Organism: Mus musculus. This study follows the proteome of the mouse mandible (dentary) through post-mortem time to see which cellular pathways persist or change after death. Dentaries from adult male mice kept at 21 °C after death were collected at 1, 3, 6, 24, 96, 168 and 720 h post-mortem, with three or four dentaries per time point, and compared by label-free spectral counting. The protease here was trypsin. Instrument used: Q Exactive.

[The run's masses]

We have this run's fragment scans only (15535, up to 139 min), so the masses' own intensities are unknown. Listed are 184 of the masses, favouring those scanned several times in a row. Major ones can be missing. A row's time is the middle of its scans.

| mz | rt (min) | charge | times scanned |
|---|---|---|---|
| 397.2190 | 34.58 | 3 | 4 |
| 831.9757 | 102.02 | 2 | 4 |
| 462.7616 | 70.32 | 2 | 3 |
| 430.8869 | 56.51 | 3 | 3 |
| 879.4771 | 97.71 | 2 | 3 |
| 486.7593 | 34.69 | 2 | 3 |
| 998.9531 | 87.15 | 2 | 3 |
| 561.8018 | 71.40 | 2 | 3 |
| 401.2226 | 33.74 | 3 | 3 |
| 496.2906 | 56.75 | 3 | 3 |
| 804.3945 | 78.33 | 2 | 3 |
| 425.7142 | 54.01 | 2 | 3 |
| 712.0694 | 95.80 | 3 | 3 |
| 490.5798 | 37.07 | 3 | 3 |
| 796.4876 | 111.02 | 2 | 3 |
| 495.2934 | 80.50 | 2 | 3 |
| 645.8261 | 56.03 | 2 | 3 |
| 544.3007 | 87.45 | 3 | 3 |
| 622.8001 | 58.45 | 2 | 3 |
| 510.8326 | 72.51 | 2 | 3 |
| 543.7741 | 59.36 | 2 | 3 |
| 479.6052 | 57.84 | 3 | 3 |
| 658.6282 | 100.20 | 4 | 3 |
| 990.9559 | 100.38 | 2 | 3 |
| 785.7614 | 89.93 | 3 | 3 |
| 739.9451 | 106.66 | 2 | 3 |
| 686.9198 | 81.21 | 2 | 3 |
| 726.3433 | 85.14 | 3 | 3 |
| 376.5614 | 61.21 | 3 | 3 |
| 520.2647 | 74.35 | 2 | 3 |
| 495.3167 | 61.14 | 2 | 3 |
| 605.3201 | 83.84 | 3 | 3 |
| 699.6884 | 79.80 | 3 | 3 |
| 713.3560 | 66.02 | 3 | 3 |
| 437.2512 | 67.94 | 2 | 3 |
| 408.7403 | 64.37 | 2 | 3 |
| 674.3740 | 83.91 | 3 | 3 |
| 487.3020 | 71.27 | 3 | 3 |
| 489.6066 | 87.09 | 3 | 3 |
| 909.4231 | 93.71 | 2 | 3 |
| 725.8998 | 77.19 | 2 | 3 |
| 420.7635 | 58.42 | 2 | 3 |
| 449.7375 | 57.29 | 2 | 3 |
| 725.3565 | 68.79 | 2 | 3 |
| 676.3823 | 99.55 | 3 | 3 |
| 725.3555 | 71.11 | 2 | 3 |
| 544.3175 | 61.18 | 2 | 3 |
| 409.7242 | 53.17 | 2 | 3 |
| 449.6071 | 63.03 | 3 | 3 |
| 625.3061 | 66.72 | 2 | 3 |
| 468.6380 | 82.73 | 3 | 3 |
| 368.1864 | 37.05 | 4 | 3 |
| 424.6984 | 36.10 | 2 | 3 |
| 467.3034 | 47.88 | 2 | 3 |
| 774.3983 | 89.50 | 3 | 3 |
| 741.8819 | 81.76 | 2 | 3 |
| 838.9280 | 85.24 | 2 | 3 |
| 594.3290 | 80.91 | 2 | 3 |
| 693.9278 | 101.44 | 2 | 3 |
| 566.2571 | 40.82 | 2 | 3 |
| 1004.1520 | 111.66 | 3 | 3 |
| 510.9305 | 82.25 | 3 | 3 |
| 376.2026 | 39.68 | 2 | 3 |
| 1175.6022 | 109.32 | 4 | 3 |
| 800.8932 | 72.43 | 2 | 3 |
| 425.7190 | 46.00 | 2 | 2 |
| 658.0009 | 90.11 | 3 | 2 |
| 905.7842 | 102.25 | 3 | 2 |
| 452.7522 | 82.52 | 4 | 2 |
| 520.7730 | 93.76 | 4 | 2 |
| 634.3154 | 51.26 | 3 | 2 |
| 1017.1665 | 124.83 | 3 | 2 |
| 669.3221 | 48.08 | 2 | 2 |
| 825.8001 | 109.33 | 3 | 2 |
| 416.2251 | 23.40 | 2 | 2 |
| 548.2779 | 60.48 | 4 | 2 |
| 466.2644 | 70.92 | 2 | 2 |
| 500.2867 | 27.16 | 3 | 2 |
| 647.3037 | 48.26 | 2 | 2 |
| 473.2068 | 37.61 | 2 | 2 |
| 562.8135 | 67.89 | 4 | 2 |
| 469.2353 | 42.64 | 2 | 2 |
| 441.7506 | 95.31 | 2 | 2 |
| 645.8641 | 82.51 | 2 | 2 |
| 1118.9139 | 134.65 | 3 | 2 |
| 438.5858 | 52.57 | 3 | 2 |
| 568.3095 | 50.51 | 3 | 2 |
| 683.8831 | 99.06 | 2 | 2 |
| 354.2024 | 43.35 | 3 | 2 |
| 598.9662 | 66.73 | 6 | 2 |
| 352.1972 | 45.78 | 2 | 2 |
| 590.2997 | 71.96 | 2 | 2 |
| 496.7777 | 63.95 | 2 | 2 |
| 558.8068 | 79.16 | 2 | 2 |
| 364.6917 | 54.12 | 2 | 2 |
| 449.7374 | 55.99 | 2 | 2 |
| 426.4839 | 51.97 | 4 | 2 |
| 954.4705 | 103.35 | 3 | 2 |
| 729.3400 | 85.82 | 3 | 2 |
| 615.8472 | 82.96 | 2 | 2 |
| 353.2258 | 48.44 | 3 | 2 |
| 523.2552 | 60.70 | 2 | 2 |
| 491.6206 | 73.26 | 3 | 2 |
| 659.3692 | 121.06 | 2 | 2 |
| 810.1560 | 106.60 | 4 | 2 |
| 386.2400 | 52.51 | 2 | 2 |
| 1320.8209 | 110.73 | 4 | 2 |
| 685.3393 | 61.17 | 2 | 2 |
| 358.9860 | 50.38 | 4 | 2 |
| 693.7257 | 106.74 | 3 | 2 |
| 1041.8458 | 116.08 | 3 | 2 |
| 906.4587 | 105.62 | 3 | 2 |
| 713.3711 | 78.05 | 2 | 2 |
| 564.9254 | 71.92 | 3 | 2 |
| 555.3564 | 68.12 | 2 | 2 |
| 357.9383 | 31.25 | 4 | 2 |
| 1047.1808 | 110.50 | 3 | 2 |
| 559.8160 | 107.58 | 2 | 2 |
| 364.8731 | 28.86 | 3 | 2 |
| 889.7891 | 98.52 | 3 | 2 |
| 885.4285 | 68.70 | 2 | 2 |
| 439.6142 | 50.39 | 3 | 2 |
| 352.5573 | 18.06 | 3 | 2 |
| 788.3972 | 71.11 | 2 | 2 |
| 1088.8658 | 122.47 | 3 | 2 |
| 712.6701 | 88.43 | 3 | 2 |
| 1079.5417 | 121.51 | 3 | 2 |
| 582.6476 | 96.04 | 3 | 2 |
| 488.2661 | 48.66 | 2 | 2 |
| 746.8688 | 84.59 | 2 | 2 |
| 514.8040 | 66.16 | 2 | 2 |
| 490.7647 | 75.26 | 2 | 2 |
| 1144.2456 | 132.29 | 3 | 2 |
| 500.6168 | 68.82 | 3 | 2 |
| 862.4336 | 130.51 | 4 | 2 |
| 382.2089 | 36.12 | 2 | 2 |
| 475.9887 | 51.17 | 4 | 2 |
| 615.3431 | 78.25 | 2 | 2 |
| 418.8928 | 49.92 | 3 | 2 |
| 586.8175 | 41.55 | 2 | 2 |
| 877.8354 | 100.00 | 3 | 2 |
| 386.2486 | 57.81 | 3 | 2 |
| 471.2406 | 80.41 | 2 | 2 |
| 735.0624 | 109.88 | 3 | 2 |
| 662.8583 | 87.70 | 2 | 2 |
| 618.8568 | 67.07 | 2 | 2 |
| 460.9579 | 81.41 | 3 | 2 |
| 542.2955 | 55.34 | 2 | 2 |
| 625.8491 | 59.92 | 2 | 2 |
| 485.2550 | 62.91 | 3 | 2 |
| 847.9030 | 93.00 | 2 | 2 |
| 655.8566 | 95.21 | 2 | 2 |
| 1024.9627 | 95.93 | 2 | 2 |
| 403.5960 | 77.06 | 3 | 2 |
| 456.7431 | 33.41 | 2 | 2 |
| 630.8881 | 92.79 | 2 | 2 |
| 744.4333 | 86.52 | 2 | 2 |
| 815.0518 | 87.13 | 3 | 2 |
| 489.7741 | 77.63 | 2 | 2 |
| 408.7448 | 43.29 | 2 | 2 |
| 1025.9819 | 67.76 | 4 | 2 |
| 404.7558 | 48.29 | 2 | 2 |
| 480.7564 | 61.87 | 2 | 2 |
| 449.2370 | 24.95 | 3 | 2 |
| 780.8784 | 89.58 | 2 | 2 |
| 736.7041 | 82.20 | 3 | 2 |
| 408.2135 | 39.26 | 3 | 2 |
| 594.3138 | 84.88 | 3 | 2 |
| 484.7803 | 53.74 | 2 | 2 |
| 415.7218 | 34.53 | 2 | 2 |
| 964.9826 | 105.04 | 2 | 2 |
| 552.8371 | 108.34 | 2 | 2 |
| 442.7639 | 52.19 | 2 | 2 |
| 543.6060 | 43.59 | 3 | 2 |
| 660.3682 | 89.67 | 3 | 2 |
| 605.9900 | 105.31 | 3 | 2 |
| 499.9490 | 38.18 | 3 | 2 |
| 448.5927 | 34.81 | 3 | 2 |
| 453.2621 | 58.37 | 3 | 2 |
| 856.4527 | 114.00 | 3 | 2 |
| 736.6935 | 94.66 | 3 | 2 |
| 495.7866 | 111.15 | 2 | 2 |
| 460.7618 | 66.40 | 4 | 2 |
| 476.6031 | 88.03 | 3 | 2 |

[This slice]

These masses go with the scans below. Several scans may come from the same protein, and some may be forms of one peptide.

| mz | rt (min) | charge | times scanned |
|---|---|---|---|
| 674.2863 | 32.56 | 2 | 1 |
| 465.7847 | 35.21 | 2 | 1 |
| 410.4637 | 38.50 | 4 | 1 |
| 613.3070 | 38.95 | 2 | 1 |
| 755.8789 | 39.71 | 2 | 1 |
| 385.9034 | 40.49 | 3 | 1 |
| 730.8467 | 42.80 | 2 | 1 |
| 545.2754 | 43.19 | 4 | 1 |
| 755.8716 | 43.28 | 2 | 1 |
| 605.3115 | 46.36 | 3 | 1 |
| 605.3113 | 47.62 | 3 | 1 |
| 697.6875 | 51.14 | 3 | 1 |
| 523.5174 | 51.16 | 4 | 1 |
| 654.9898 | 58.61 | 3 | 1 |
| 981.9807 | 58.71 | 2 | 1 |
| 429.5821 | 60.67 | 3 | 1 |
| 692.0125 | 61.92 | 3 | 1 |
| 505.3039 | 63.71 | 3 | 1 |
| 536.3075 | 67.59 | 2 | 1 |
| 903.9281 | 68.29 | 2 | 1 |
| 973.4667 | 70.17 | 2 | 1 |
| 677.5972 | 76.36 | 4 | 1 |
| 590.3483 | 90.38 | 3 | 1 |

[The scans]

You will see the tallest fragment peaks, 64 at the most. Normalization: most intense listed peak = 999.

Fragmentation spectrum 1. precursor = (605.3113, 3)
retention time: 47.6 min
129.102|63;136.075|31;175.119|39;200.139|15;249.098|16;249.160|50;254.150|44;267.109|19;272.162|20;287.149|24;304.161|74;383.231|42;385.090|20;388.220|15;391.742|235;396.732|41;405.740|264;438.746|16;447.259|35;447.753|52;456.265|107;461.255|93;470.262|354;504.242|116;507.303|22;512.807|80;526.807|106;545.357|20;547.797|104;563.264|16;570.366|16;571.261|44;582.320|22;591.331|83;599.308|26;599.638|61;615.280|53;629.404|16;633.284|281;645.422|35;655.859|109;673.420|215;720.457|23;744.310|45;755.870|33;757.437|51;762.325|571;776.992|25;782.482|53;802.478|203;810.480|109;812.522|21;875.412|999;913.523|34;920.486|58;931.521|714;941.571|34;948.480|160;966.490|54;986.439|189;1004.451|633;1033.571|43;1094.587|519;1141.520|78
Marked peaks:
m/z 175.119: y1+
m/z 304.161: y2+
m/z 504.242: y4+
m/z 633.284: y5+
m/z 762.325: y6+
m/z 875.412: y7+
m/z 1004.451: y8+
m/z 1141.520: y9+
m/z 571.261: y9++
m/z 755.870: y12++
m/z 545.357: b4+
m/z 673.420: b5+
m/z 810.480: b6+
m/z 405.740: b6++
m/z 470.262: b7++
m/z 526.807: b8++
m/z 591.331: b9++
m/z 655.859: b10++
m/z 615.280: y5-H2O+
m/z 744.310: y6-H2O+
m/z 986.439: y8-H2O+
m/z 287.149: b2-NH3+
m/z 396.732: b6-H2O++
m/z 461.255: b7-H2O++
m/z 582.320: b9-H2O++
m/z 645.422: a5+
m/z 782.482: a6+
m/z 599.308: precursor-H2O+++
m/z 599.638: precursor-NH3+++
m/z 249.098: internal-HE-H2O
m/z 267.109: internal-HE
m/z 507.303: internal-KIQH
Plausible peptides:
1. FRKIQHELEEAEER | 50%
2. FRKLQHELEEAEER | 50%
The sequence fits with Ile and with Leu.
Protein: Myosin-1 (Myh1, Q5SX40) (or a close relative)

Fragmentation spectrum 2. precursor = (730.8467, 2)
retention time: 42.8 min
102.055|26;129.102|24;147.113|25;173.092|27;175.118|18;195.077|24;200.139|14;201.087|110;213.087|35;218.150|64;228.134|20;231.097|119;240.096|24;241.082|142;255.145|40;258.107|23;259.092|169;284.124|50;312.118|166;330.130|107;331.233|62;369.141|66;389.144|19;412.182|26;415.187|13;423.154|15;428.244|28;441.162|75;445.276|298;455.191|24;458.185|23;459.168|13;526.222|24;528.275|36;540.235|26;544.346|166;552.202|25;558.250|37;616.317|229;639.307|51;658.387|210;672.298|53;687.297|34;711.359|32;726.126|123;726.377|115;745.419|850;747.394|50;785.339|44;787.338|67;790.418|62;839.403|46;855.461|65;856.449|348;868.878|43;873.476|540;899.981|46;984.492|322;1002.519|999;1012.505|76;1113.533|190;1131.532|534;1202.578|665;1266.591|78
Marked peaks:
m/z 147.113: y1+
m/z 218.150: y2+
m/z 331.233: y3+
m/z 445.276: y4+
m/z 544.346: y5+
m/z 658.387: y6+
m/z 745.419: y7+
m/z 873.476: y8+
m/z 1002.519: y9+
m/z 259.092: b2+
m/z 330.130: b3+
m/z 459.168: b4+
m/z 129.102: y1-H2O+
m/z 200.139: y2-H2O+
m/z 855.461: y8-H2O+
m/z 856.449: y8-NH3+
m/z 241.082: b2-H2O+
m/z 312.118: b3-H2O+
m/z 441.162: b4-H2O+
m/z 102.055: a1+
m/z 231.097: a2+
m/z 173.092: internal-EA-CO
m/z 201.087: internal-EA
m/z 228.134: internal-NL
m/z 240.096: internal-EQ-H2O
m/z 258.107: internal-EQ
m/z 458.185: internal-AEEQ
Plausible peptides:
1. EEAEEQSNVNLAK | 99%
Protein: Myosin-1 (Myh1, Q5SX40) (or a close relative)

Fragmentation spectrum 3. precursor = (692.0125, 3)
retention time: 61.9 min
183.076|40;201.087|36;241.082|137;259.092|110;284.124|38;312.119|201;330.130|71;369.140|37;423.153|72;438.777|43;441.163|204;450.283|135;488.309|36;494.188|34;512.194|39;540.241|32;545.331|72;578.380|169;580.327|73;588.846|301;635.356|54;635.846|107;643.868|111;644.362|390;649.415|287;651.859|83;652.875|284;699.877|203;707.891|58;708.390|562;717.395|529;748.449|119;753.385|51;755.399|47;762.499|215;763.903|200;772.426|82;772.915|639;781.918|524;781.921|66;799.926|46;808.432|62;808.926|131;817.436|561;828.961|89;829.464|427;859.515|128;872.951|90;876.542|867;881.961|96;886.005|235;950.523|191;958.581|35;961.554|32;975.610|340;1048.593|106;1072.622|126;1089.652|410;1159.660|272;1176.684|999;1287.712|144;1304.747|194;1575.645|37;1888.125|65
Marked peaks:
m/z 450.283: y3+
m/z 578.380: y4+
m/z 649.415: y5+
m/z 762.499: y6+
m/z 876.542: y7+
m/z 438.777: y7++
m/z 975.610: y8+
m/z 488.309: y8++
m/z 1089.652: y9+
m/z 545.331: y9++
m/z 1176.684: y10+
m/z 588.846: y10++
m/z 1304.747: y11+
m/z 652.875: y11++
m/z 717.395: y12++
m/z 781.918: y13++
m/z 817.436: y14++
m/z 881.961: y15++
m/z 183.076: b2+
m/z 312.119: b3+
m/z 441.163: b4+
m/z 512.194: b5+
m/z 859.515: y7-NH3+
m/z 958.581: y8-NH3+
m/z 1072.622: y9-NH3+
m/z 1159.660: y10-NH3+
m/z 580.327: y10-NH3++
m/z 1287.712: y11-NH3+
m/z 643.868: y11-H2O++
m/z 644.362: y11-NH3++
m/z 708.390: y12-H2O++
m/z 772.915: y13-H2O++
m/z 808.432: y14-H2O++
m/z 808.926: y14-NH3++
m/z 872.951: y15-H2O++
m/z 423.153: b4-H2O+
m/z 494.188: b5-H2O+
m/z 284.124: a3+
m/z 201.087: internal-AE
m/z 241.082: internal-EE-H2O
m/z 259.092: internal-EE
m/z 330.130: internal-AEE
Plausible peptides:
1. [Gln->pyro-Glu]-QAEEAEEQSNVNLAKFRK | 99%
Protein: Myosin-1 (Myh1, Q5SX40) (or a close relative)

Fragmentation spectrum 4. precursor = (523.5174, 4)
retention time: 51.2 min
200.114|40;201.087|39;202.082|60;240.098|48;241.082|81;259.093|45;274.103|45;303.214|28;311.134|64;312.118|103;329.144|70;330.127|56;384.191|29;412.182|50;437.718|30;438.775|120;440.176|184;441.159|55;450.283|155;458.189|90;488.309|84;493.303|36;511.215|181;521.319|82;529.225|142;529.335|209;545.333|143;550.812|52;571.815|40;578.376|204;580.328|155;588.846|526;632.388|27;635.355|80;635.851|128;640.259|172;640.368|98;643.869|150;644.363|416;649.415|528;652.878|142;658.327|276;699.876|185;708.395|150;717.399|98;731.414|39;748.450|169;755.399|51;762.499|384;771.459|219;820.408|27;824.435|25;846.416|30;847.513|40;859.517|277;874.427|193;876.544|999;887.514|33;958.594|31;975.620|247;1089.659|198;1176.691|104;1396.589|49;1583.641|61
Against scan 3, the neutral mass is about 17.02 Da heavier. Shared peaks include scan 3's y8+, y8++, y9+, y9++, y10+, y10++, y11++ and y12++. Shifted by that mass: scan 3's b3+ to 329.144, b4+ to 458.189, b5+ to 529.225.
Marked peaks:
m/z 303.214: y2+
m/z 450.283: y3+
m/z 578.376: y4+
m/z 649.415: y5+
m/z 762.499: y6+
m/z 876.544: y7+
m/z 438.775: y7++
m/z 975.620: y8+
m/z 488.309: y8++
m/z 1089.659: y9+
m/z 545.333: y9++
m/z 1176.691: y10+
m/z 588.846: y10++
m/z 652.878: y11++
m/z 717.399: y12++
m/z 329.144: b3+
m/z 458.189: b4+
m/z 529.225: b5+
m/z 632.388: y5-NH3+
m/z 859.517: y7-NH3+
m/z 958.594: y8-NH3+
m/z 580.328: y10-NH3++
m/z 643.869: y11-H2O++
m/z 644.363: y11-NH3++
m/z 708.395: y12-H2O++
m/z 311.134: b3-H2O+
m/z 312.118: b3-NH3+
m/z 440.176: b4-H2O+
m/z 441.159: b4-NH3+
m/z 511.215: b5-H2O+
m/z 640.259: b6-H2O+
m/z 201.087: internal-AE
m/z 202.082: internal-SN
m/z 241.082: internal-EE-H2O
m/z 259.093: internal-EE
Plausible peptides:
1. QAEEAEEQSNVNLAKFRK | 95%
Protein: Myosin-1 (Myh1, Q5SX40) (or a close relative)

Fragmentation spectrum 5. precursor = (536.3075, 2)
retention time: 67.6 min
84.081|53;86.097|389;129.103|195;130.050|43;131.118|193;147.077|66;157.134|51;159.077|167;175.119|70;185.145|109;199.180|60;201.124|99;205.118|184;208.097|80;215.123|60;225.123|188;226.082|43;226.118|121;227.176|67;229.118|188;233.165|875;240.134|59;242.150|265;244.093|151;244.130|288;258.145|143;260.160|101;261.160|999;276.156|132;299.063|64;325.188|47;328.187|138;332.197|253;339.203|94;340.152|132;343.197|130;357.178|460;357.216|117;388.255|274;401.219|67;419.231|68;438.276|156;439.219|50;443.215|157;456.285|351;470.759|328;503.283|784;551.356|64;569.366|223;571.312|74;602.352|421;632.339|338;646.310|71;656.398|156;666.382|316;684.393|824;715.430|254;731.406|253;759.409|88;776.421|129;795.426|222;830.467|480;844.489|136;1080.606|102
Marked peaks:
m/z 147.077: y1+
m/z 260.160: y2+
m/z 388.255: y3+
m/z 503.283: y4+
m/z 602.352: y5+
m/z 715.430: y6+
m/z 830.467: y7+
m/z 242.150: b2+
m/z 357.178: b3+
m/z 130.050: y1-NH3+
m/z 470.759: y8-H2O++
m/z 225.123: b2-NH3+
m/z 340.152: b3-NH3+
m/z 795.426: b7-NH3+
m/z 328.187: internal-DLV
m/z 343.197: internal-VDK
m/z 357.216: internal-DKL
m/z 443.215: internal-DLVD
m/z 456.285: internal-LVDK
m/z 84.081: Imm-K-NH3
m/z 86.097: Imm-L/I
Plausible peptides:
1. LQDLVDKLQ | 99%
Protein: Myosin-1 (Myh1, Q5SX40) (or a close relative)

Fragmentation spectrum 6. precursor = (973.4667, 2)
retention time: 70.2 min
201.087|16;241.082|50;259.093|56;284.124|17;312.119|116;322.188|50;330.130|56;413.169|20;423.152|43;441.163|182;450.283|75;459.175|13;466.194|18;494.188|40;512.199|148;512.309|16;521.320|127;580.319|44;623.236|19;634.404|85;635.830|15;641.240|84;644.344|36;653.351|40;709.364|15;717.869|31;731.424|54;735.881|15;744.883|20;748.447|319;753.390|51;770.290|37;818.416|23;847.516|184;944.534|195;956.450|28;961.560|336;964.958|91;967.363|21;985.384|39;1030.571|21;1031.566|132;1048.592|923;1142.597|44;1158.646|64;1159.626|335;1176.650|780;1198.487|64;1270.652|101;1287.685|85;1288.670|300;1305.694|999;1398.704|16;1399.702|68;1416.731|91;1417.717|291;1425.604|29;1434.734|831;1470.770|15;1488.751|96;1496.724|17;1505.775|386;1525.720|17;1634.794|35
Compared with scan 3, the neutral mass is about 128.10 Da lighter. The peaks in common include that scan's b3+, b4+ and b5+. Moved by the same mass: scan 3's y3+ to 322.188 (y2+ here), y4+ to 450.283 (y3+ here), y5+ to 521.320 (y4+ here), y6+ to 634.404 (y5+ here), y7+ to 748.447 (y6+ here).
Marked peaks:
m/z 322.188: y2+
m/z 450.283: y3+
m/z 521.320: y4+
m/z 634.404: y5+
m/z 748.447: y6+
m/z 847.516: y7+
m/z 961.560: y8+
m/z 1048.592: y9+
m/z 1176.650: y10+
m/z 1305.694: y11+
m/z 653.351: y11++
m/z 1434.734: y12+
m/z 717.869: y12++
m/z 1505.775: y13+
m/z 753.390: y13++
m/z 312.119: b3+
m/z 441.163: b4+
m/z 512.199: b5+
m/z 641.240: b6+
m/z 770.290: b7+
m/z 985.384: b9+
m/z 1198.487: b11+
m/z 1425.604: b13+
m/z 731.424: y6-NH3+
m/z 944.534: y8-NH3+
m/z 1030.571: y9-H2O+
m/z 1031.566: y9-NH3+
m/z 1158.646: y10-H2O+
m/z 1159.626: y10-NH3+
m/z 580.319: y10-NH3++
m/z 1287.685: y11-H2O+
m/z 1288.670: y11-NH3+
m/z 644.344: y11-H2O++
m/z 1416.731: y12-H2O+
m/z 1417.717: y12-NH3+
m/z 709.364: y12-NH3++
m/z 1488.751: y13-NH3+
m/z 744.883: y13-NH3++
m/z 423.152: b4-H2O+
m/z 494.188: b5-H2O+
m/z 623.236: b6-H2O+
m/z 967.363: b9-H2O+
m/z 284.124: a3+
m/z 413.169: a4+
m/z 964.958: precursor-NH3++
m/z 201.087: internal-AE
m/z 241.082: internal-EE-H2O
m/z 259.093: internal-EE
m/z 330.130: internal-AEE
m/z 459.175: internal-EEAE
Plausible peptides:
1. [Gln->pyro-Glu]-QAEEAEEQSNVNLAKFR | 99%
Protein: Myosin-1 (Myh1, Q5SX40) (or a close relative)

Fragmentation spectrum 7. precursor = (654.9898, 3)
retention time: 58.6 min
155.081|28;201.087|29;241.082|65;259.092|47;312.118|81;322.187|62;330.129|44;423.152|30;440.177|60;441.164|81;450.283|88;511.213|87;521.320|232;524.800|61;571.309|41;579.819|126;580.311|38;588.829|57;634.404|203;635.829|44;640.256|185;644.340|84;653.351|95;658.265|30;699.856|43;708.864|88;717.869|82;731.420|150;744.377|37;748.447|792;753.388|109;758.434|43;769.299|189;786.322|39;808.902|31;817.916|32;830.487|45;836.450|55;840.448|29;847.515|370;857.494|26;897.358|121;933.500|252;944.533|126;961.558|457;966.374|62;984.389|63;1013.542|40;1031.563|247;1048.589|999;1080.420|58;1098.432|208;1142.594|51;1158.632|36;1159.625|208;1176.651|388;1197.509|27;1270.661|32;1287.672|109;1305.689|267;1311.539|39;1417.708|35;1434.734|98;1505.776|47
Compared with scan 6, the neutral mass is about 17.03 Da heavier. Recurring here: scan 6's y9+, y10+, y11+, y11++, y12+, y12++, y13+ and y13++. Shifted by that mass: that scan's b6+ to 658.265.
Marked peaks:
m/z 322.187: y2+
m/z 450.283: y3+
m/z 521.320: y4+
m/z 634.404: y5+
m/z 748.447: y6+
m/z 847.515: y7+
m/z 961.558: y8+
m/z 1048.589: y9+
m/z 524.800: y9++
m/z 1176.651: y10+
m/z 588.829: y10++
m/z 1305.689: y11+
m/z 653.351: y11++
m/z 1434.734: y12+
m/z 717.869: y12++
m/z 1505.776: y13+
m/z 753.388: y13++
m/z 817.916: y14++
m/z 658.265: b6+
m/z 731.420: y6-NH3+
m/z 830.487: y7-NH3+
m/z 944.533: y8-NH3+
m/z 1031.563: y9-NH3+
m/z 1158.632: y10-H2O+
m/z 1159.625: y10-NH3+
m/z 579.819: y10-H2O++
m/z 580.311: y10-NH3++
m/z 1287.672: y11-H2O+
m/z 644.340: y11-H2O++
m/z 1417.708: y12-NH3+
m/z 708.864: y12-H2O++
m/z 744.377: y13-H2O++
m/z 808.902: y14-H2O++
m/z 312.118: b3-NH3+
m/z 440.177: b4-H2O+
m/z 441.164: b4-NH3+
m/z 511.213: b5-H2O+
m/z 640.256: b6-H2O+
m/z 769.299: b7-H2O+
m/z 897.358: b8-H2O+
m/z 984.389: b9-H2O+
m/z 1098.432: b10-H2O+
m/z 1197.509: b11-H2O+
m/z 1311.539: b12-H2O+
m/z 201.087: internal-AE
m/z 241.082: internal-EE-H2O
m/z 259.092: internal-EE
m/z 330.129: internal-AEE
Plausible peptides:
1. QAEEAEEQSNVNLAKFR | 99%
Protein: Myosin-1 (Myh1, Q5SX40) (or a close relative)

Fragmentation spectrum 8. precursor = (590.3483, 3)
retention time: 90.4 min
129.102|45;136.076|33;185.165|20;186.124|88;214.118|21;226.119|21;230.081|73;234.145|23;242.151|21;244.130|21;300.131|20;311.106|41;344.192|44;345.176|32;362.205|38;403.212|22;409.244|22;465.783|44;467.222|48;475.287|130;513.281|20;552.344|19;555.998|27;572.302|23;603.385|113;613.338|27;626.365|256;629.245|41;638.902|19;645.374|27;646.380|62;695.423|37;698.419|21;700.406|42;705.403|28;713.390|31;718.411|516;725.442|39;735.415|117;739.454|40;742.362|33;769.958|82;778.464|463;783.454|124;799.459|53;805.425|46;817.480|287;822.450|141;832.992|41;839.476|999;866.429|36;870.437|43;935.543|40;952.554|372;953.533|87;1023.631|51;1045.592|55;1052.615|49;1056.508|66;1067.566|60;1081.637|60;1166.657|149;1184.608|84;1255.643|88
Marked peaks:
m/z 234.145: y2+
m/z 362.205: y3+
m/z 475.287: y4+
m/z 603.385: y5+
m/z 718.411: y6+
m/z 817.480: y7+
m/z 409.244: y7++
m/z 465.783: y8++
m/z 1045.592: y9+
m/z 778.464: y13++
m/z 214.118: b2+
m/z 839.476: b7+
m/z 952.554: b8+
m/z 1166.657: b10+
m/z 129.102: y1-H2O+
m/z 344.192: y3-H2O+
m/z 345.176: y3-NH3+
m/z 700.406: y6-H2O+
m/z 769.958: y13-NH3++
m/z 822.450: b7-NH3+
m/z 186.124: a2+
m/z 242.151: internal-LQ
m/z 244.130: internal-DK
m/z 513.281: internal-RLQD
Plausible peptides:
1. NVLRLQDLVDKLQSK | 99%
Protein: Myosin-1 (Myh1, Q5SX40)

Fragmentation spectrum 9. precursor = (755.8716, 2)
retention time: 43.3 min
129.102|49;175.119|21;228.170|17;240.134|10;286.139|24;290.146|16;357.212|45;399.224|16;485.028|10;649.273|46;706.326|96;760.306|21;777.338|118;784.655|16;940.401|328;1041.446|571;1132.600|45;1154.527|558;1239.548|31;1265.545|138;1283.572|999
Marked peaks:
m/z 175.119: y1+
m/z 290.146: y2+
m/z 649.273: y5+
m/z 777.338: y6+
m/z 940.401: y7+
m/z 1041.446: y8+
m/z 1154.527: y9+
m/z 1283.572: y10+
m/z 228.170: b2+
m/z 357.212: b3+
m/z 760.306: y6-NH3+
m/z 1265.545: y10-H2O+
Plausible peptides:
1. VKELTYQTEEDR | 99%
Protein: Myosin-1 (Myh1, Q5SX40) (or a close relative)

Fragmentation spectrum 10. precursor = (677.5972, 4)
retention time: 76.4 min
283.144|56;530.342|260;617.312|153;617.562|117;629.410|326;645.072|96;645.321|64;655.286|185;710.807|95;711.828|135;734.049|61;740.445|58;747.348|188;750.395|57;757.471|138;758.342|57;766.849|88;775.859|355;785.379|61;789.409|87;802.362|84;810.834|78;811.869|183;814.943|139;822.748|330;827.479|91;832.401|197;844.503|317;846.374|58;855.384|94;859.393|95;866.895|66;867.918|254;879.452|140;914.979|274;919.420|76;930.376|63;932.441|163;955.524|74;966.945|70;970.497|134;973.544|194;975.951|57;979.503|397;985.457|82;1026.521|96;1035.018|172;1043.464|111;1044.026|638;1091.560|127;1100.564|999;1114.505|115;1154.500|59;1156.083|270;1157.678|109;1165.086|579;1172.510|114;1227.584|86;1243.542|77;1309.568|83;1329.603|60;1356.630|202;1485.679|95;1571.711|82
Marked peaks:
m/z 530.342: y4+
m/z 629.410: y5+
m/z 757.471: y6+
m/z 844.503: y7+
m/z 973.544: y8+
m/z 1157.678: y10+
m/z 814.943: y14++
m/z 914.979: y16++
m/z 979.503: y17++
m/z 1044.026: y18++
m/z 1100.564: y19++
m/z 734.049: y19+++
m/z 1165.086: y20++
m/z 822.748: y21+++
m/z 617.312: y21++++
m/z 775.859: b13++
m/z 832.401: b14++
m/z 867.918: b15++
m/z 932.441: b16++
m/z 975.951: b17++
m/z 740.445: y6-NH3+
m/z 827.479: y7-NH3+
m/z 955.524: y8-H2O+
m/z 970.497: y17-H2O++
m/z 1035.018: y18-H2O++
m/z 1091.560: y19-H2O++
m/z 1156.083: y20-H2O++
m/z 766.849: b13-H2O++
m/z 966.945: b17-H2O++
m/z 617.562: y21++++ M+1
Plausible peptides:
1. IQHELEEAEERADIAESQVNKLR | 50%
2. LQHELEEAEERADIAESQVNKLR | 50%
The sequence fits with Ile and with Leu.
Protein: Myosin-1 (Myh1, Q5SX40) (or a close relative)

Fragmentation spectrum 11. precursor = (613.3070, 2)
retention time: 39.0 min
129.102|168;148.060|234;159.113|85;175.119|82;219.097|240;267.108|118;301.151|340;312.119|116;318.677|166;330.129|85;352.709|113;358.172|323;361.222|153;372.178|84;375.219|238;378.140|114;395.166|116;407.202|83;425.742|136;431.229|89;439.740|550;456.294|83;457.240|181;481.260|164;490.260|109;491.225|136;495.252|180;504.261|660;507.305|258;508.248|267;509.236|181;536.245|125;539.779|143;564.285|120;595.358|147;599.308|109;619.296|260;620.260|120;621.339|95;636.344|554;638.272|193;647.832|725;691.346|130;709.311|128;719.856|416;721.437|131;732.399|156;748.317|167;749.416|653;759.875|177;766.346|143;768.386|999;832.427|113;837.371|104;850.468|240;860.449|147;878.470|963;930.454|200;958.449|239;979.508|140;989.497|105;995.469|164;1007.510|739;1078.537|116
Marked peaks:
m/z 148.060: y1+
m/z 219.097: y2+
m/z 507.305: b4+
m/z 636.344: b5+
m/z 318.677: b5++
m/z 375.219: b6++
m/z 878.470: b7+
m/z 439.740: b7++
m/z 1007.510: b8+
m/z 504.261: b8++
m/z 1078.537: b9+
m/z 539.779: b9++
m/z 330.129: y3-H2O+
m/z 732.399: b6-NH3+
m/z 431.229: b7-NH3++
m/z 989.497: b8-H2O+
m/z 495.252: b8-H2O++
m/z 267.108: internal-HE
m/z 372.178: internal-ELE
m/z 395.166: internal-QHE
m/z 508.248: internal-IQHE
m/z 509.236: internal-HELE
Plausible peptides:
1. KIQHELEEAE | 50%
2. KLQHELEEAE | 50%
The sequence fits with Ile and with Leu.
Protein: Myosin-1 (Myh1, Q5SX40) (or a close relative)

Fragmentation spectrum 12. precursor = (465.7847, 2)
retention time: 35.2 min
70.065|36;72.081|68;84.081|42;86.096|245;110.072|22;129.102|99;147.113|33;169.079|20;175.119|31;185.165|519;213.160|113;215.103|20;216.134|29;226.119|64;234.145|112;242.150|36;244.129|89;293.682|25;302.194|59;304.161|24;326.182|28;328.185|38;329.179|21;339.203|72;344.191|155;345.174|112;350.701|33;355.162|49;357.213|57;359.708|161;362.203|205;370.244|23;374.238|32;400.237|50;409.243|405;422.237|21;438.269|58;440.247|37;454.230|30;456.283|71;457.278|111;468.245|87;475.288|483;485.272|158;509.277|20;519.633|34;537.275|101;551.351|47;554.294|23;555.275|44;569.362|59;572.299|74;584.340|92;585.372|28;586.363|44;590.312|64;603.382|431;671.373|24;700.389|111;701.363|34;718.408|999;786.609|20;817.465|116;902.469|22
Compared with scan 8, this peptide measures about 838.47 Da lighter. Recurring here: scan 8's y2+, y3+, y4+, y5+, y6+ and y7++. Shifted by that mass: scan 8's b10+ to 328.185 (b3+ here).
Marked peaks:
m/z 147.113: y1+
m/z 234.145: y2+
m/z 362.203: y3+
m/z 475.288: y4+
m/z 603.382: y5+
m/z 302.194: y5++
m/z 718.408: y6+
m/z 359.708: y6++
m/z 409.243: y7++
m/z 213.160: b2+
m/z 328.185: b3+
m/z 456.283: b4+
m/z 569.362: b5+
m/z 129.102: y1-H2O+
m/z 216.134: y2-H2O+
m/z 344.191: y3-H2O+
m/z 345.174: y3-NH3+
m/z 457.278: y4-H2O+
m/z 585.372: y5-H2O+
m/z 293.682: y5-NH3++
m/z 350.701: y6-H2O++
m/z 400.237: y7-H2O++
m/z 438.269: b4-H2O+
m/z 551.351: b5-H2O+
m/z 185.165: a2+
m/z 215.103: internal-VD
m/z 242.150: internal-LQ
m/z 244.129: internal-DK
m/z 329.179: internal-LQS
m/z 357.213: internal-DKL
m/z 370.244: internal-KLQ
m/z 485.272: internal-DKLQ
m/z 72.081: Imm-V
m/z 84.081: Imm-K-NH3
m/z 86.096: Imm-L/I
Plausible peptides:
1. LVDKLQSK | 99%
Protein: Myosin-1 (Myh1, Q5SX40) (or a close relative)

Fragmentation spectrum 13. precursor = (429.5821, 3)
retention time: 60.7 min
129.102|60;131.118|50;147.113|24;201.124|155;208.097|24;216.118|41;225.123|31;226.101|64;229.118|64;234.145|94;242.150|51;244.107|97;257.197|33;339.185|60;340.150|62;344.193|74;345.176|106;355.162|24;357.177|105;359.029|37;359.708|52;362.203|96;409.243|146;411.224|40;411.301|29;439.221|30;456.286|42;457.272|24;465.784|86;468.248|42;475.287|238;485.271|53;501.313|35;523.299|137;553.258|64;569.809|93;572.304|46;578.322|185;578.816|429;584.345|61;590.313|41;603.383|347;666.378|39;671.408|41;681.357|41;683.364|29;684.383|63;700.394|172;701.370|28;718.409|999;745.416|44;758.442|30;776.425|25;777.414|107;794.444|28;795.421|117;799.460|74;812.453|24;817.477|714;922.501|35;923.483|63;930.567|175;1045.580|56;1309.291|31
Against scan 5, this peptide measures about 215.12 Da heavier. Shared peaks include scan 5's b2+ and b3+. Shifted by that mass: that scan's y1+ to 362.203 (y3+ here), y2+ to 475.287 (y4+ here), y3+ to 603.383 (y5+ here), y4+ to 718.409 (y6+ here), y5+ to 817.477 (y7+ here).
Marked peaks:
m/z 147.113: y1+
m/z 234.145: y2+
m/z 362.203: y3+
m/z 475.287: y4+
m/z 603.383: y5+
m/z 718.409: y6+
m/z 359.708: y6++
m/z 817.477: y7+
m/z 409.243: y7++
m/z 930.567: y8+
m/z 465.784: y8++
m/z 1045.580: y9+
m/z 523.299: y9++
m/z 242.150: b2+
m/z 357.177: b3+
m/z 812.453: b7+
m/z 129.102: y1-H2O+
m/z 344.193: y3-H2O+
m/z 345.176: y3-NH3+
m/z 700.394: y6-H2O+
m/z 799.460: y7-H2O+
m/z 578.322: y10-H2O++
m/z 578.816: y10-NH3++
m/z 225.123: b2-NH3+
m/z 340.150: b3-NH3+
m/z 794.444: b7-H2O+
m/z 795.421: b7-NH3+
m/z 201.124: internal-DL-CO
m/z 229.118: internal-DL
m/z 485.271: internal-DKLQ
Plausible peptides:
1. LQDLVDKLQSK | 99%
Protein: Myosin-1 (Myh1, Q5SX40)

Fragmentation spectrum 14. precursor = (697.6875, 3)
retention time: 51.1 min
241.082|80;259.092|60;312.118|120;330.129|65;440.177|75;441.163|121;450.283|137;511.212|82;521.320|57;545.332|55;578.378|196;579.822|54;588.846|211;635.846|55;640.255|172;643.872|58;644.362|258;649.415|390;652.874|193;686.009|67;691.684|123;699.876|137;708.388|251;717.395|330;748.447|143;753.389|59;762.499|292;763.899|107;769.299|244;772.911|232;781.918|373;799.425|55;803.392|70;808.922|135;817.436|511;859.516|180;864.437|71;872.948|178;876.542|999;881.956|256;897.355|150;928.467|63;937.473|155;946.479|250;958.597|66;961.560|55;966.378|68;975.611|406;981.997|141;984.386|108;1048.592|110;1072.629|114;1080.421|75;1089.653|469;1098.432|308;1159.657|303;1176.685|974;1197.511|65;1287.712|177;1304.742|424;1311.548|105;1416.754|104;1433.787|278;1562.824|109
The same neutral mass as scan 4, in a different charge state and at about the same time. Shared peaks include that scan's y7+, y8+, y9+, y9++, y10+, y10++, y11++ and y12++.
Marked peaks:
m/z 450.283: y3+
m/z 578.378: y4+
m/z 649.415: y5+
m/z 762.499: y6+
m/z 876.542: y7+
m/z 975.611: y8+
m/z 1089.653: y9+
m/z 545.332: y9++
m/z 1176.685: y10+
m/z 588.846: y10++
m/z 1304.742: y11+
m/z 652.874: y11++
m/z 1433.787: y12+
m/z 717.395: y12++
m/z 1562.824: y13+
m/z 781.918: y13++
m/z 817.436: y14++
m/z 881.956: y15++
m/z 946.479: y16++
m/z 981.997: y17++
m/z 859.516: y7-NH3+
m/z 1072.629: y9-NH3+
m/z 1159.657: y10-NH3+
m/z 1287.712: y11-NH3+
m/z 643.872: y11-H2O++
m/z 644.362: y11-NH3++
m/z 1416.754: y12-NH3+
m/z 708.388: y12-H2O++
m/z 772.911: y13-H2O++
m/z 808.922: y14-NH3++
m/z 872.948: y15-H2O++
m/z 937.473: y16-H2O++
m/z 312.118: b3-NH3+
m/z 440.177: b4-H2O+
m/z 441.163: b4-NH3+
m/z 511.212: b5-H2O+
m/z 640.255: b6-H2O+
m/z 769.299: b7-H2O+
m/z 897.355: b8-H2O+
m/z 984.386: b9-H2O+
m/z 1098.432: b10-H2O+
m/z 1197.511: b11-H2O+
m/z 1311.548: b12-H2O+
m/z 691.684: precursor-H2O+++
m/z 241.082: internal-EE-H2O
m/z 259.092: internal-EE
m/z 330.129: internal-AEE
Plausible peptides:
1. QAEEAEEQSNVNLAKFRK | 99%
Protein: Myosin-1 (Myh1, Q5SX40) (or a close relative)

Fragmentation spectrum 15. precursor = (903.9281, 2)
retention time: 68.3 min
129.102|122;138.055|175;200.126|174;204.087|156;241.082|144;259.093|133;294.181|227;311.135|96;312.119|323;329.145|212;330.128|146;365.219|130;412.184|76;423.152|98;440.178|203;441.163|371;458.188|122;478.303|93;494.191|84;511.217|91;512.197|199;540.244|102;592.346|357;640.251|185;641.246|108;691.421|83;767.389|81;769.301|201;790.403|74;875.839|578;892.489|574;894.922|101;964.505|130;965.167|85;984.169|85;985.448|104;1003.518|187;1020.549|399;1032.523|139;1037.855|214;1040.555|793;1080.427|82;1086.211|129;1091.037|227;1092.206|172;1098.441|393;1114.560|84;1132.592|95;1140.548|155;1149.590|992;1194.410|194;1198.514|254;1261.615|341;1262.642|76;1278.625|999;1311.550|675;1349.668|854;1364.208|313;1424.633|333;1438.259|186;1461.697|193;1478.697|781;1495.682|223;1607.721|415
Compared with scan 7, the neutral mass is about 156.11 Da lighter. Shifted by that mass: scan 7's y3+ to 294.181 (y2+ here), y4+ to 365.219 (y3+ here), y5+ to 478.303 (y4+ here), y6+ to 592.346 (y5+ here), y7+ to 691.421 (y6+ here).
Marked peaks:
m/z 294.181: y2+
m/z 365.219: y3+
m/z 478.303: y4+
m/z 592.346: y5+
m/z 691.421: y6+
m/z 892.489: y8+
m/z 1020.549: y9+
m/z 1149.590: y10+
m/z 1278.625: y11+
m/z 1349.668: y12+
m/z 329.145: b3+
m/z 458.188: b4+
m/z 1003.518: y9-NH3+
m/z 1261.615: y11-NH3+
m/z 1461.697: y13-NH3+
m/z 311.135: b3-H2O+
m/z 312.119: b3-NH3+
m/z 440.178: b4-H2O+
m/z 441.163: b4-NH3+
m/z 511.217: b5-H2O+
m/z 512.197: b5-NH3+
m/z 640.251: b6-H2O+
m/z 641.246: b6-NH3+
m/z 769.301: b7-H2O+
m/z 1098.441: b10-H2O+
m/z 1311.550: b12-H2O+
m/z 1424.633: b13-H2O+
m/z 894.922: precursor-H2O++
m/z 241.082: internal-EE-H2O
m/z 259.093: internal-EE
m/z 330.128: internal-AEE
Plausible peptides:
1. QAEEAEEQSNVNLAKF | 99%
Protein: Myosin-1 (Myh1, Q5SX40) (or a close relative)

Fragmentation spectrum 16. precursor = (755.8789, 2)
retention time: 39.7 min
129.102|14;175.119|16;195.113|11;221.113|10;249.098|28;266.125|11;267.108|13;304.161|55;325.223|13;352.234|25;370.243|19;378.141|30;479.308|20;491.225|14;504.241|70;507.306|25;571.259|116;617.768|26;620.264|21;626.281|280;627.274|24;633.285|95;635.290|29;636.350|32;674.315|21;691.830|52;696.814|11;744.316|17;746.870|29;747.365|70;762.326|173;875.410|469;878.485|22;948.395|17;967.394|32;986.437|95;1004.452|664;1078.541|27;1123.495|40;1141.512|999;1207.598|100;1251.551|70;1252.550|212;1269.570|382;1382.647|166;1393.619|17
Marked peaks:
m/z 175.119: y1+
m/z 304.161: y2+
m/z 504.241: y4+
m/z 633.285: y5+
m/z 762.326: y6+
m/z 875.410: y7+
m/z 1004.452: y8+
m/z 1141.512: y9+
m/z 571.259: y9++
m/z 1269.570: y10+
m/z 635.290: y10++
m/z 1382.647: y11+
m/z 691.830: y11++
m/z 370.243: b3+
m/z 507.306: b4+
m/z 636.350: b5+
m/z 1207.598: b10+
m/z 744.316: y6-H2O+
m/z 986.437: y8-H2O+
m/z 1123.495: y9-H2O+
m/z 1251.551: y10-H2O+
m/z 1252.550: y10-NH3+
m/z 626.281: y10-H2O++
m/z 352.234: b3-H2O+
m/z 479.308: a4+
m/z 746.870: precursor-H2O++
m/z 747.365: precursor-NH3++
m/z 249.098: internal-HE-H2O
m/z 266.125: internal-QH
m/z 267.108: internal-HE
Plausible peptides:
1. KIQHELEEAEER | 50%
2. KLQHELEEAEER | 50%
The sequence fits with Ile and with Leu.
Protein: Myosin-1 (Myh1, Q5SX40) (or a close relative)

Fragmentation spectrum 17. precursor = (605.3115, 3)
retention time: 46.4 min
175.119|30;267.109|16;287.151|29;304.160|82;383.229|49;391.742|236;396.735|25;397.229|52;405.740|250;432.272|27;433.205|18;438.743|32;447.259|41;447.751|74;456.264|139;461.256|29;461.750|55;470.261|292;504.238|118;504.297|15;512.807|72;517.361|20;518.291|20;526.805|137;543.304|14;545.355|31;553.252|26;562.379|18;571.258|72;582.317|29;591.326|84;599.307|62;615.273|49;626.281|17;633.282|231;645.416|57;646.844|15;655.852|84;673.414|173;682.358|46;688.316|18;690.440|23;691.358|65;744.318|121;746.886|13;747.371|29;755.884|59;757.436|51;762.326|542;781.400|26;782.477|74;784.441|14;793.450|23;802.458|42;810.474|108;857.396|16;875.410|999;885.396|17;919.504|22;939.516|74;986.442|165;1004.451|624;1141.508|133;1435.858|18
Marked peaks:
m/z 175.119: y1+
m/z 304.160: y2+
m/z 433.205: y3+
m/z 504.238: y4+
m/z 633.282: y5+
m/z 762.326: y6+
m/z 875.410: y7+
m/z 1004.451: y8+
m/z 1141.508: y9+
m/z 571.258: y9++
m/z 432.272: b3+
m/z 545.355: b4+
m/z 673.414: b5+
m/z 810.474: b6+
m/z 405.740: b6++
m/z 939.516: b7+
m/z 470.261: b7++
m/z 526.805: b8++
m/z 591.326: b9++
m/z 655.852: b10++
m/z 691.358: b11++
m/z 755.884: b12++
m/z 615.273: y5-H2O+
m/z 744.318: y6-H2O+
m/z 857.396: y7-H2O+
m/z 986.442: y8-H2O+
m/z 626.281: y10-H2O++
m/z 287.151: b2-NH3+
m/z 793.450: b6-NH3+
m/z 396.735: b6-H2O++
m/z 397.229: b6-NH3++
m/z 461.256: b7-H2O++
m/z 461.750: b7-NH3++
m/z 518.291: b8-NH3++
m/z 582.317: b9-H2O++
m/z 646.844: b10-H2O++
m/z 682.358: b11-H2O++
m/z 746.886: b12-H2O++
m/z 747.371: b12-NH3++
m/z 517.361: a4+
m/z 645.416: a5+
m/z 782.477: a6+
m/z 599.307: precursor-H2O+++
m/z 267.109: internal-HE
Plausible peptides:
1. FRKIQHELEEAEER | 50%
2. FRKLQHELEEAEER | 50%
The sequence fits with Ile and with Leu.
Protein: Myosin-1 (Myh1, Q5SX40) (or a close relative)

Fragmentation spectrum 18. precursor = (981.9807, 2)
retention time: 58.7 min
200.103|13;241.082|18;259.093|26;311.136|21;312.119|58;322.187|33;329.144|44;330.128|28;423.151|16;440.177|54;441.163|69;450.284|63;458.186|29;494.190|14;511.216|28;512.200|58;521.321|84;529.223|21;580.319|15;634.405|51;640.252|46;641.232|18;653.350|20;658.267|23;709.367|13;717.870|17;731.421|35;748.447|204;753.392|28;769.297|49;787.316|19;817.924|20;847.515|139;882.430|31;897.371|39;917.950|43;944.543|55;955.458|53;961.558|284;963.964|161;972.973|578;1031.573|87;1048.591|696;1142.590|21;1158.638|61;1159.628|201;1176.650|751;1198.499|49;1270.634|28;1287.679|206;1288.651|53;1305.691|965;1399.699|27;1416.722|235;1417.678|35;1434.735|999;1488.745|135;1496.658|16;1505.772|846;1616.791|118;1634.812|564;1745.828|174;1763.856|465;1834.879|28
The same neutral mass as scan 7, in a different charge state and at about the same time. Shared peaks include that scan's y9+, y10+, y11+, y11++, y12+, y12++, y13+ and y13++.
Marked peaks:
m/z 322.187: y2+
m/z 450.284: y3+
m/z 521.321: y4+
m/z 634.405: y5+
m/z 748.447: y6+
m/z 847.515: y7+
m/z 961.558: y8+
m/z 1048.591: y9+
m/z 1176.650: y10+
m/z 1305.691: y11+
m/z 653.350: y11++
m/z 1434.735: y12+
m/z 717.870: y12++
m/z 1505.772: y13+
m/z 753.392: y13++
m/z 1634.812: y14+
m/z 1763.856: y15+
m/z 882.430: y15++
m/z 1834.879: y16+
m/z 917.950: y16++
m/z 200.103: b2+
m/z 329.144: b3+
m/z 458.186: b4+
m/z 529.223: b5+
m/z 658.267: b6+
m/z 787.316: b7+
m/z 731.421: y6-NH3+
m/z 1031.573: y9-NH3+
m/z 1158.638: y10-H2O+
m/z 1159.628: y10-NH3+
m/z 580.319: y10-NH3++
m/z 1287.679: y11-H2O+
m/z 1416.722: y12-H2O+
m/z 1488.745: y13-NH3+
m/z 1616.791: y14-H2O+
m/z 311.136: b3-H2O+
m/z 312.119: b3-NH3+
m/z 440.177: b4-H2O+
m/z 441.163: b4-NH3+
m/z 511.216: b5-H2O+
m/z 512.200: b5-NH3+
m/z 640.252: b6-H2O+
m/z 769.297: b7-H2O+
m/z 1496.658: b14-NH3+
m/z 972.973: precursor-H2O++
m/z 241.082: internal-EE-H2O
m/z 259.093: internal-EE
m/z 330.128: internal-AEE
Plausible peptides:
1. QAEEAEEQSNVNLAKFR | 99%
Protein: Myosin-1 (Myh1, Q5SX40) (or a close relative)

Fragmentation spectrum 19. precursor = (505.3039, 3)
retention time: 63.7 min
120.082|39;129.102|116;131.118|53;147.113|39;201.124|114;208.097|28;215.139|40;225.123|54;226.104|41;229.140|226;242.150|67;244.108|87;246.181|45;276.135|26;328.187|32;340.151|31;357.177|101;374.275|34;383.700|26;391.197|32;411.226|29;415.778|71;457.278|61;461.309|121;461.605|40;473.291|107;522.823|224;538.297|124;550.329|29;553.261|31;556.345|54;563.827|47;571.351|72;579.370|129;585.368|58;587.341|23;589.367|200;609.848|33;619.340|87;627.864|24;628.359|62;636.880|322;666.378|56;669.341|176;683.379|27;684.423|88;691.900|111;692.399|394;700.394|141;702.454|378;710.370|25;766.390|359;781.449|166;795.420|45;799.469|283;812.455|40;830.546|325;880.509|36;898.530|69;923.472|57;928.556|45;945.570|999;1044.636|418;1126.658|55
Against scan 13, this peptide measures about 227.17 Da heavier. The peaks in common include scan 13's b2+, b3+, b7+ and y1+. Moved by the same mass: that scan's y2+ to 461.309 (y4+ here), y3+ to 589.367 (y5+ here), y4+ to 702.454 (y6+ here), y5+ to 830.546 (y7+ here), y6+ to 945.570 (y8+ here).
Marked peaks:
m/z 147.113: y1+
m/z 246.181: y2+
m/z 374.275: y3+
m/z 461.309: y4+
m/z 589.367: y5+
m/z 702.454: y6+
m/z 830.546: y7+
m/z 415.778: y7++
m/z 945.570: y8+
m/z 473.291: y8++
m/z 1044.636: y9+
m/z 522.823: y9++
m/z 579.370: y10++
m/z 636.880: y11++
m/z 242.150: b2+
m/z 357.177: b3+
m/z 812.455: b7+
m/z 129.102: y1-H2O+
m/z 571.351: y5-H2O+
m/z 928.556: y8-NH3+
m/z 628.359: y11-NH3++
m/z 691.900: y12-H2O++
m/z 692.399: y12-NH3++
m/z 225.123: b2-NH3+
m/z 340.151: b3-NH3+
m/z 795.420: b7-NH3+
m/z 328.187: internal-DLV
m/z 457.278: internal-KLQS
Plausible peptides:
1. LQDLVDKLQSKVK | 99%
Protein: Myosin-1 (Myh1, Q5SX40)

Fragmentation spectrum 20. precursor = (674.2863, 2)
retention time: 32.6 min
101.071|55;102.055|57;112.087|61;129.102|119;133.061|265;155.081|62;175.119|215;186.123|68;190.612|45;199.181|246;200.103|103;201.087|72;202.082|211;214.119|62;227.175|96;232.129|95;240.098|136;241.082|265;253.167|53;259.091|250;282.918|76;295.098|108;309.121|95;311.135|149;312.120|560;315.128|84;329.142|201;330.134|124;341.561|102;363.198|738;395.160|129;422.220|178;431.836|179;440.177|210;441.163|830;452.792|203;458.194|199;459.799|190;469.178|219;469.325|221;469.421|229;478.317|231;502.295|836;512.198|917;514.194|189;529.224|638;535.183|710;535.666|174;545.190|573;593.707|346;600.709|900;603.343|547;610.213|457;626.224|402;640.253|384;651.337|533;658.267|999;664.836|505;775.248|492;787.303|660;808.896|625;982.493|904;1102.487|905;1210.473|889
Against scan 15, the neutral mass is about 459.28 Da lighter. The peaks in common include that scan's b3+. Moved by the same mass: scan 15's y5+ to 133.061 (y1+ here), y6+ to 232.129 (y2+ here).
Marked peaks:
m/z 133.061: y1+
m/z 232.129: y2+
m/z 200.103: b2+
m/z 329.142: b3+
m/z 529.224: b5+
m/z 658.267: b6+
m/z 787.303: b7+
m/z 214.119: y2-H2O+
m/z 311.135: b3-H2O+
m/z 312.120: b3-NH3+
m/z 440.177: b4-H2O+
m/z 441.163: b4-NH3+
m/z 512.198: b5-NH3+
m/z 640.253: b6-H2O+
m/z 101.071: a1+
m/z 102.055: Imm-E
Plausible peptides:
1. QAEEAEEQSNVN | 99%
Protein: Myosin-1 (Myh1, Q5SX40) (or a close relative)

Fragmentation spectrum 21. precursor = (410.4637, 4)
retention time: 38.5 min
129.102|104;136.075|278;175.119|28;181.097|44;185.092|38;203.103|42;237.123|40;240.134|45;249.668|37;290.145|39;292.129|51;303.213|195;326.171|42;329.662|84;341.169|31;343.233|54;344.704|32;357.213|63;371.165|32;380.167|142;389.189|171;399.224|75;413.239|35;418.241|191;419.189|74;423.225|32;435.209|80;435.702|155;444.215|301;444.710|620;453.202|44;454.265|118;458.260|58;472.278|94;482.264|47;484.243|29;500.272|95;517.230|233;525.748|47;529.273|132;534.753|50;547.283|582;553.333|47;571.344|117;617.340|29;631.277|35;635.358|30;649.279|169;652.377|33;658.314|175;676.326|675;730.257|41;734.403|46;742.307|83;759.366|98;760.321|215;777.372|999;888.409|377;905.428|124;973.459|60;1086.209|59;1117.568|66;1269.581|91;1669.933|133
Relative to scan 9, this peptide measures about 128.10 Da heavier. Shared peaks include that scan's b3+. Shifted by that mass: that scan's y1+ to 303.213 (y2+ here), y2+ to 418.241 (y3+ here), y5+ to 777.372 (y6+ here), y6+ to 905.428 (y7+ here).
Marked peaks:
m/z 303.213: y2+
m/z 418.241: y3+
m/z 547.283: y4+
m/z 676.326: y5+
m/z 777.372: y6+
m/z 389.189: y6++
m/z 905.428: y7+
m/z 534.753: y8++
m/z 357.213: b3+
m/z 571.344: b5+
m/z 734.403: b6+
m/z 482.264: b8++
m/z 129.102: y1-H2O+
m/z 529.273: y4-H2O+
m/z 658.314: y5-H2O+
m/z 329.662: y5-H2O++
m/z 759.366: y6-H2O+
m/z 888.409: y7-NH3+
m/z 444.215: y7-H2O++
m/z 444.710: y7-NH3++
m/z 525.748: y8-H2O++
m/z 553.333: b5-H2O+
m/z 423.225: b7-NH3++
m/z 292.129: internal-YQ
m/z 472.278: internal-KELT
m/z 136.075: Imm-Y
Plausible peptides:
1. VKELTYQTEEDRK | 99%
Protein: Myosin-1 (Myh1, Q5SX40) (or a close relative)

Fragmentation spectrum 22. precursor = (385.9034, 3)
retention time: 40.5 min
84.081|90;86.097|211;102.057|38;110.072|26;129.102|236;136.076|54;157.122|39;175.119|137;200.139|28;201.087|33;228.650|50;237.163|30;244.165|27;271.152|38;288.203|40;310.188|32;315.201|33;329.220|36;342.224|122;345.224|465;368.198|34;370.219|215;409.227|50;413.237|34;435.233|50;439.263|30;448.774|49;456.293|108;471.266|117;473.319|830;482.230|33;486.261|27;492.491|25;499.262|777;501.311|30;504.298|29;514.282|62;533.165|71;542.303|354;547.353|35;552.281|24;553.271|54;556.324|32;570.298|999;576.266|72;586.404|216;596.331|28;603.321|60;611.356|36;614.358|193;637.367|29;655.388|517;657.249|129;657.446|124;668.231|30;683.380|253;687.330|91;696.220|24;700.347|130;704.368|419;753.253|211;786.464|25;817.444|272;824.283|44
Marked peaks:
m/z 175.119: y1+
m/z 288.203: y2+
m/z 345.224: y3+
m/z 473.319: y4+
m/z 237.163: y4++
m/z 586.404: y5+
m/z 657.446: y6+
m/z 329.220: y6++
m/z 271.152: b2+
m/z 370.219: b3+
m/z 499.262: b4+
m/z 570.298: b5+
m/z 683.380: b6+
m/z 456.293: y4-NH3+
m/z 228.650: y4-NH3++
m/z 482.230: b4-NH3+
m/z 552.281: b5-H2O+
m/z 553.271: b5-NH3+
m/z 342.224: a3+
m/z 471.266: a4+
m/z 542.303: a5+
m/z 655.388: a6+
m/z 201.087: internal-EA
m/z 413.237: internal-VEAI
m/z 84.081: Imm-K-NH3
m/z 86.097: Imm-L/I
Plausible peptides:
1. RNVEAIKGLR | 99%
Protein: Myosin-1 (Myh1, Q5SX40)

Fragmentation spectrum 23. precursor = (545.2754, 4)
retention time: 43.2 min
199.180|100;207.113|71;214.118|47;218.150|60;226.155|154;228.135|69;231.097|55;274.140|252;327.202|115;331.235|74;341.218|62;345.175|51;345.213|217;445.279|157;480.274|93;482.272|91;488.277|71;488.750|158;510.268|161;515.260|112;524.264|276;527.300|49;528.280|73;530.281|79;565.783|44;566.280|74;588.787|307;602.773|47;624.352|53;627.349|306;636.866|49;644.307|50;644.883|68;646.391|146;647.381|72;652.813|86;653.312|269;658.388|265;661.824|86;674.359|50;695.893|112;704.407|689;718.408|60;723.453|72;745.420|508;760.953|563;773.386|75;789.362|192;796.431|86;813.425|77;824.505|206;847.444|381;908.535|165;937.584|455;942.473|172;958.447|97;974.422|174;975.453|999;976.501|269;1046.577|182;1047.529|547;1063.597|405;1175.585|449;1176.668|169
Compared with scan 2, the neutral mass is about 717.39 Da heavier. Recurring here: scan 2's y2+, y3+, y4+, y6+ and y7+. Shifted by that mass: that scan's b2+ to 976.501 (b8+ here), b3+ to 1047.529 (b9+ here).
Marked peaks:
m/z 218.150: y2+
m/z 331.235: y3+
m/z 445.279: y4+
m/z 658.388: y6+
m/z 745.420: y7+
m/z 566.280: y10++
m/z 718.408: b6+
m/z 847.444: b7+
m/z 976.501: b8+
m/z 488.750: b8++
m/z 1047.529: b9+
m/z 524.264: b9++
m/z 588.787: b10++
m/z 653.312: b11++
m/z 515.260: b9-H2O++
m/z 644.307: b11-H2O++
m/z 207.113: a2+
m/z 327.202: internal-VNL
Plausible peptides:
1. AYKRQAEEAEEQSNVNLAK | 99%
Protein: Myosin-1 (Myh1, Q5SX40) (or a close relative)

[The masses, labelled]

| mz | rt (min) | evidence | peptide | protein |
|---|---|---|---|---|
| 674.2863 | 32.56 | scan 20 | QAEEAEEQSNVN | Myh1 (or a close relative) |
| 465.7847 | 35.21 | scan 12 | LVDKLQSK | Myh1 (or a close relative) |
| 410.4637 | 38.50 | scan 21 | VKELTYQTEEDRK | Myh1 (or a close relative) |
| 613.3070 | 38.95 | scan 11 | KIQHELEEAE (I or L uncertain) | Myh1 (or a close relative) |
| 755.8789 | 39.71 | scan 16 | KIQHELEEAEER (I or L uncertain) | Myh1 (or a close relative) |
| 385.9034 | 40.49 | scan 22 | RNVEAIKGLR | Myh1 |
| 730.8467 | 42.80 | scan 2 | EEAEEQSNVNLAK | Myh1 (or a close relative) |
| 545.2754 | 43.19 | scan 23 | AYKRQAEEAEEQSNVNLAK | Myh1 (or a close relative) |
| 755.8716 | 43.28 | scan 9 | VKELTYQTEEDR | Myh1 (or a close relative) |
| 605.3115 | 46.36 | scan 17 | FRKIQHELEEAEER (I or L uncertain) | Myh1 (or a close relative) |
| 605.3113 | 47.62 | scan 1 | FRKIQHELEEAEER (I or L uncertain) | Myh1 (or a close relative) |
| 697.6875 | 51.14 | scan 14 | QAEEAEEQSNVNLAKFRK | Myh1 (or a close relative) |
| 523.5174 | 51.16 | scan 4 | QAEEAEEQSNVNLAKFRK | Myh1 (or a close relative) |
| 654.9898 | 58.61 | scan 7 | QAEEAEEQSNVNLAKFR | Myh1 (or a close relative) |
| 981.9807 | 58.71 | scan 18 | QAEEAEEQSNVNLAKFR | Myh1 (or a close relative) |
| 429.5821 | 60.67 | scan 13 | LQDLVDKLQSK | Myh1 |
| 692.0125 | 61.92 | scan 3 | [Gln->pyro-Glu]-QAEEAEEQSNVNLAKFRK | Myh1 (or a close relative) |
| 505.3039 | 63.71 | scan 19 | LQDLVDKLQSKVK | Myh1 |
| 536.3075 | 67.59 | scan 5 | LQDLVDKLQ | Myh1 (or a close relative) |
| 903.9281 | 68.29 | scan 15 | QAEEAEEQSNVNLAKF | Myh1 (or a close relative) |
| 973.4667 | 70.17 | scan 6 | [Gln->pyro-Glu]-QAEEAEEQSNVNLAKFR | Myh1 (or a close relative) |
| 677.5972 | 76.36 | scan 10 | IQHELEEAEERADIAESQVNKLR (I or L uncertain) | Myh1 (or a close relative) |
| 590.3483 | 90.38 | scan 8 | NVLRLQDLVDKLQSK | Myh1 |

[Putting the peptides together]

- Scans 1, 2, 3, 4, 5, 6, 7, 8, 9, 10, 11, 12, 13, 14, 15, 16, 17, 18, 19, 20, 21, 22 and 23: 18 peptides of Myosin-1 (Myh1, Q5SX40). These scans cover residues 1839-1848 and 1854-1928 of its 1942 residues. 14 of the peptides could also come from a close relative.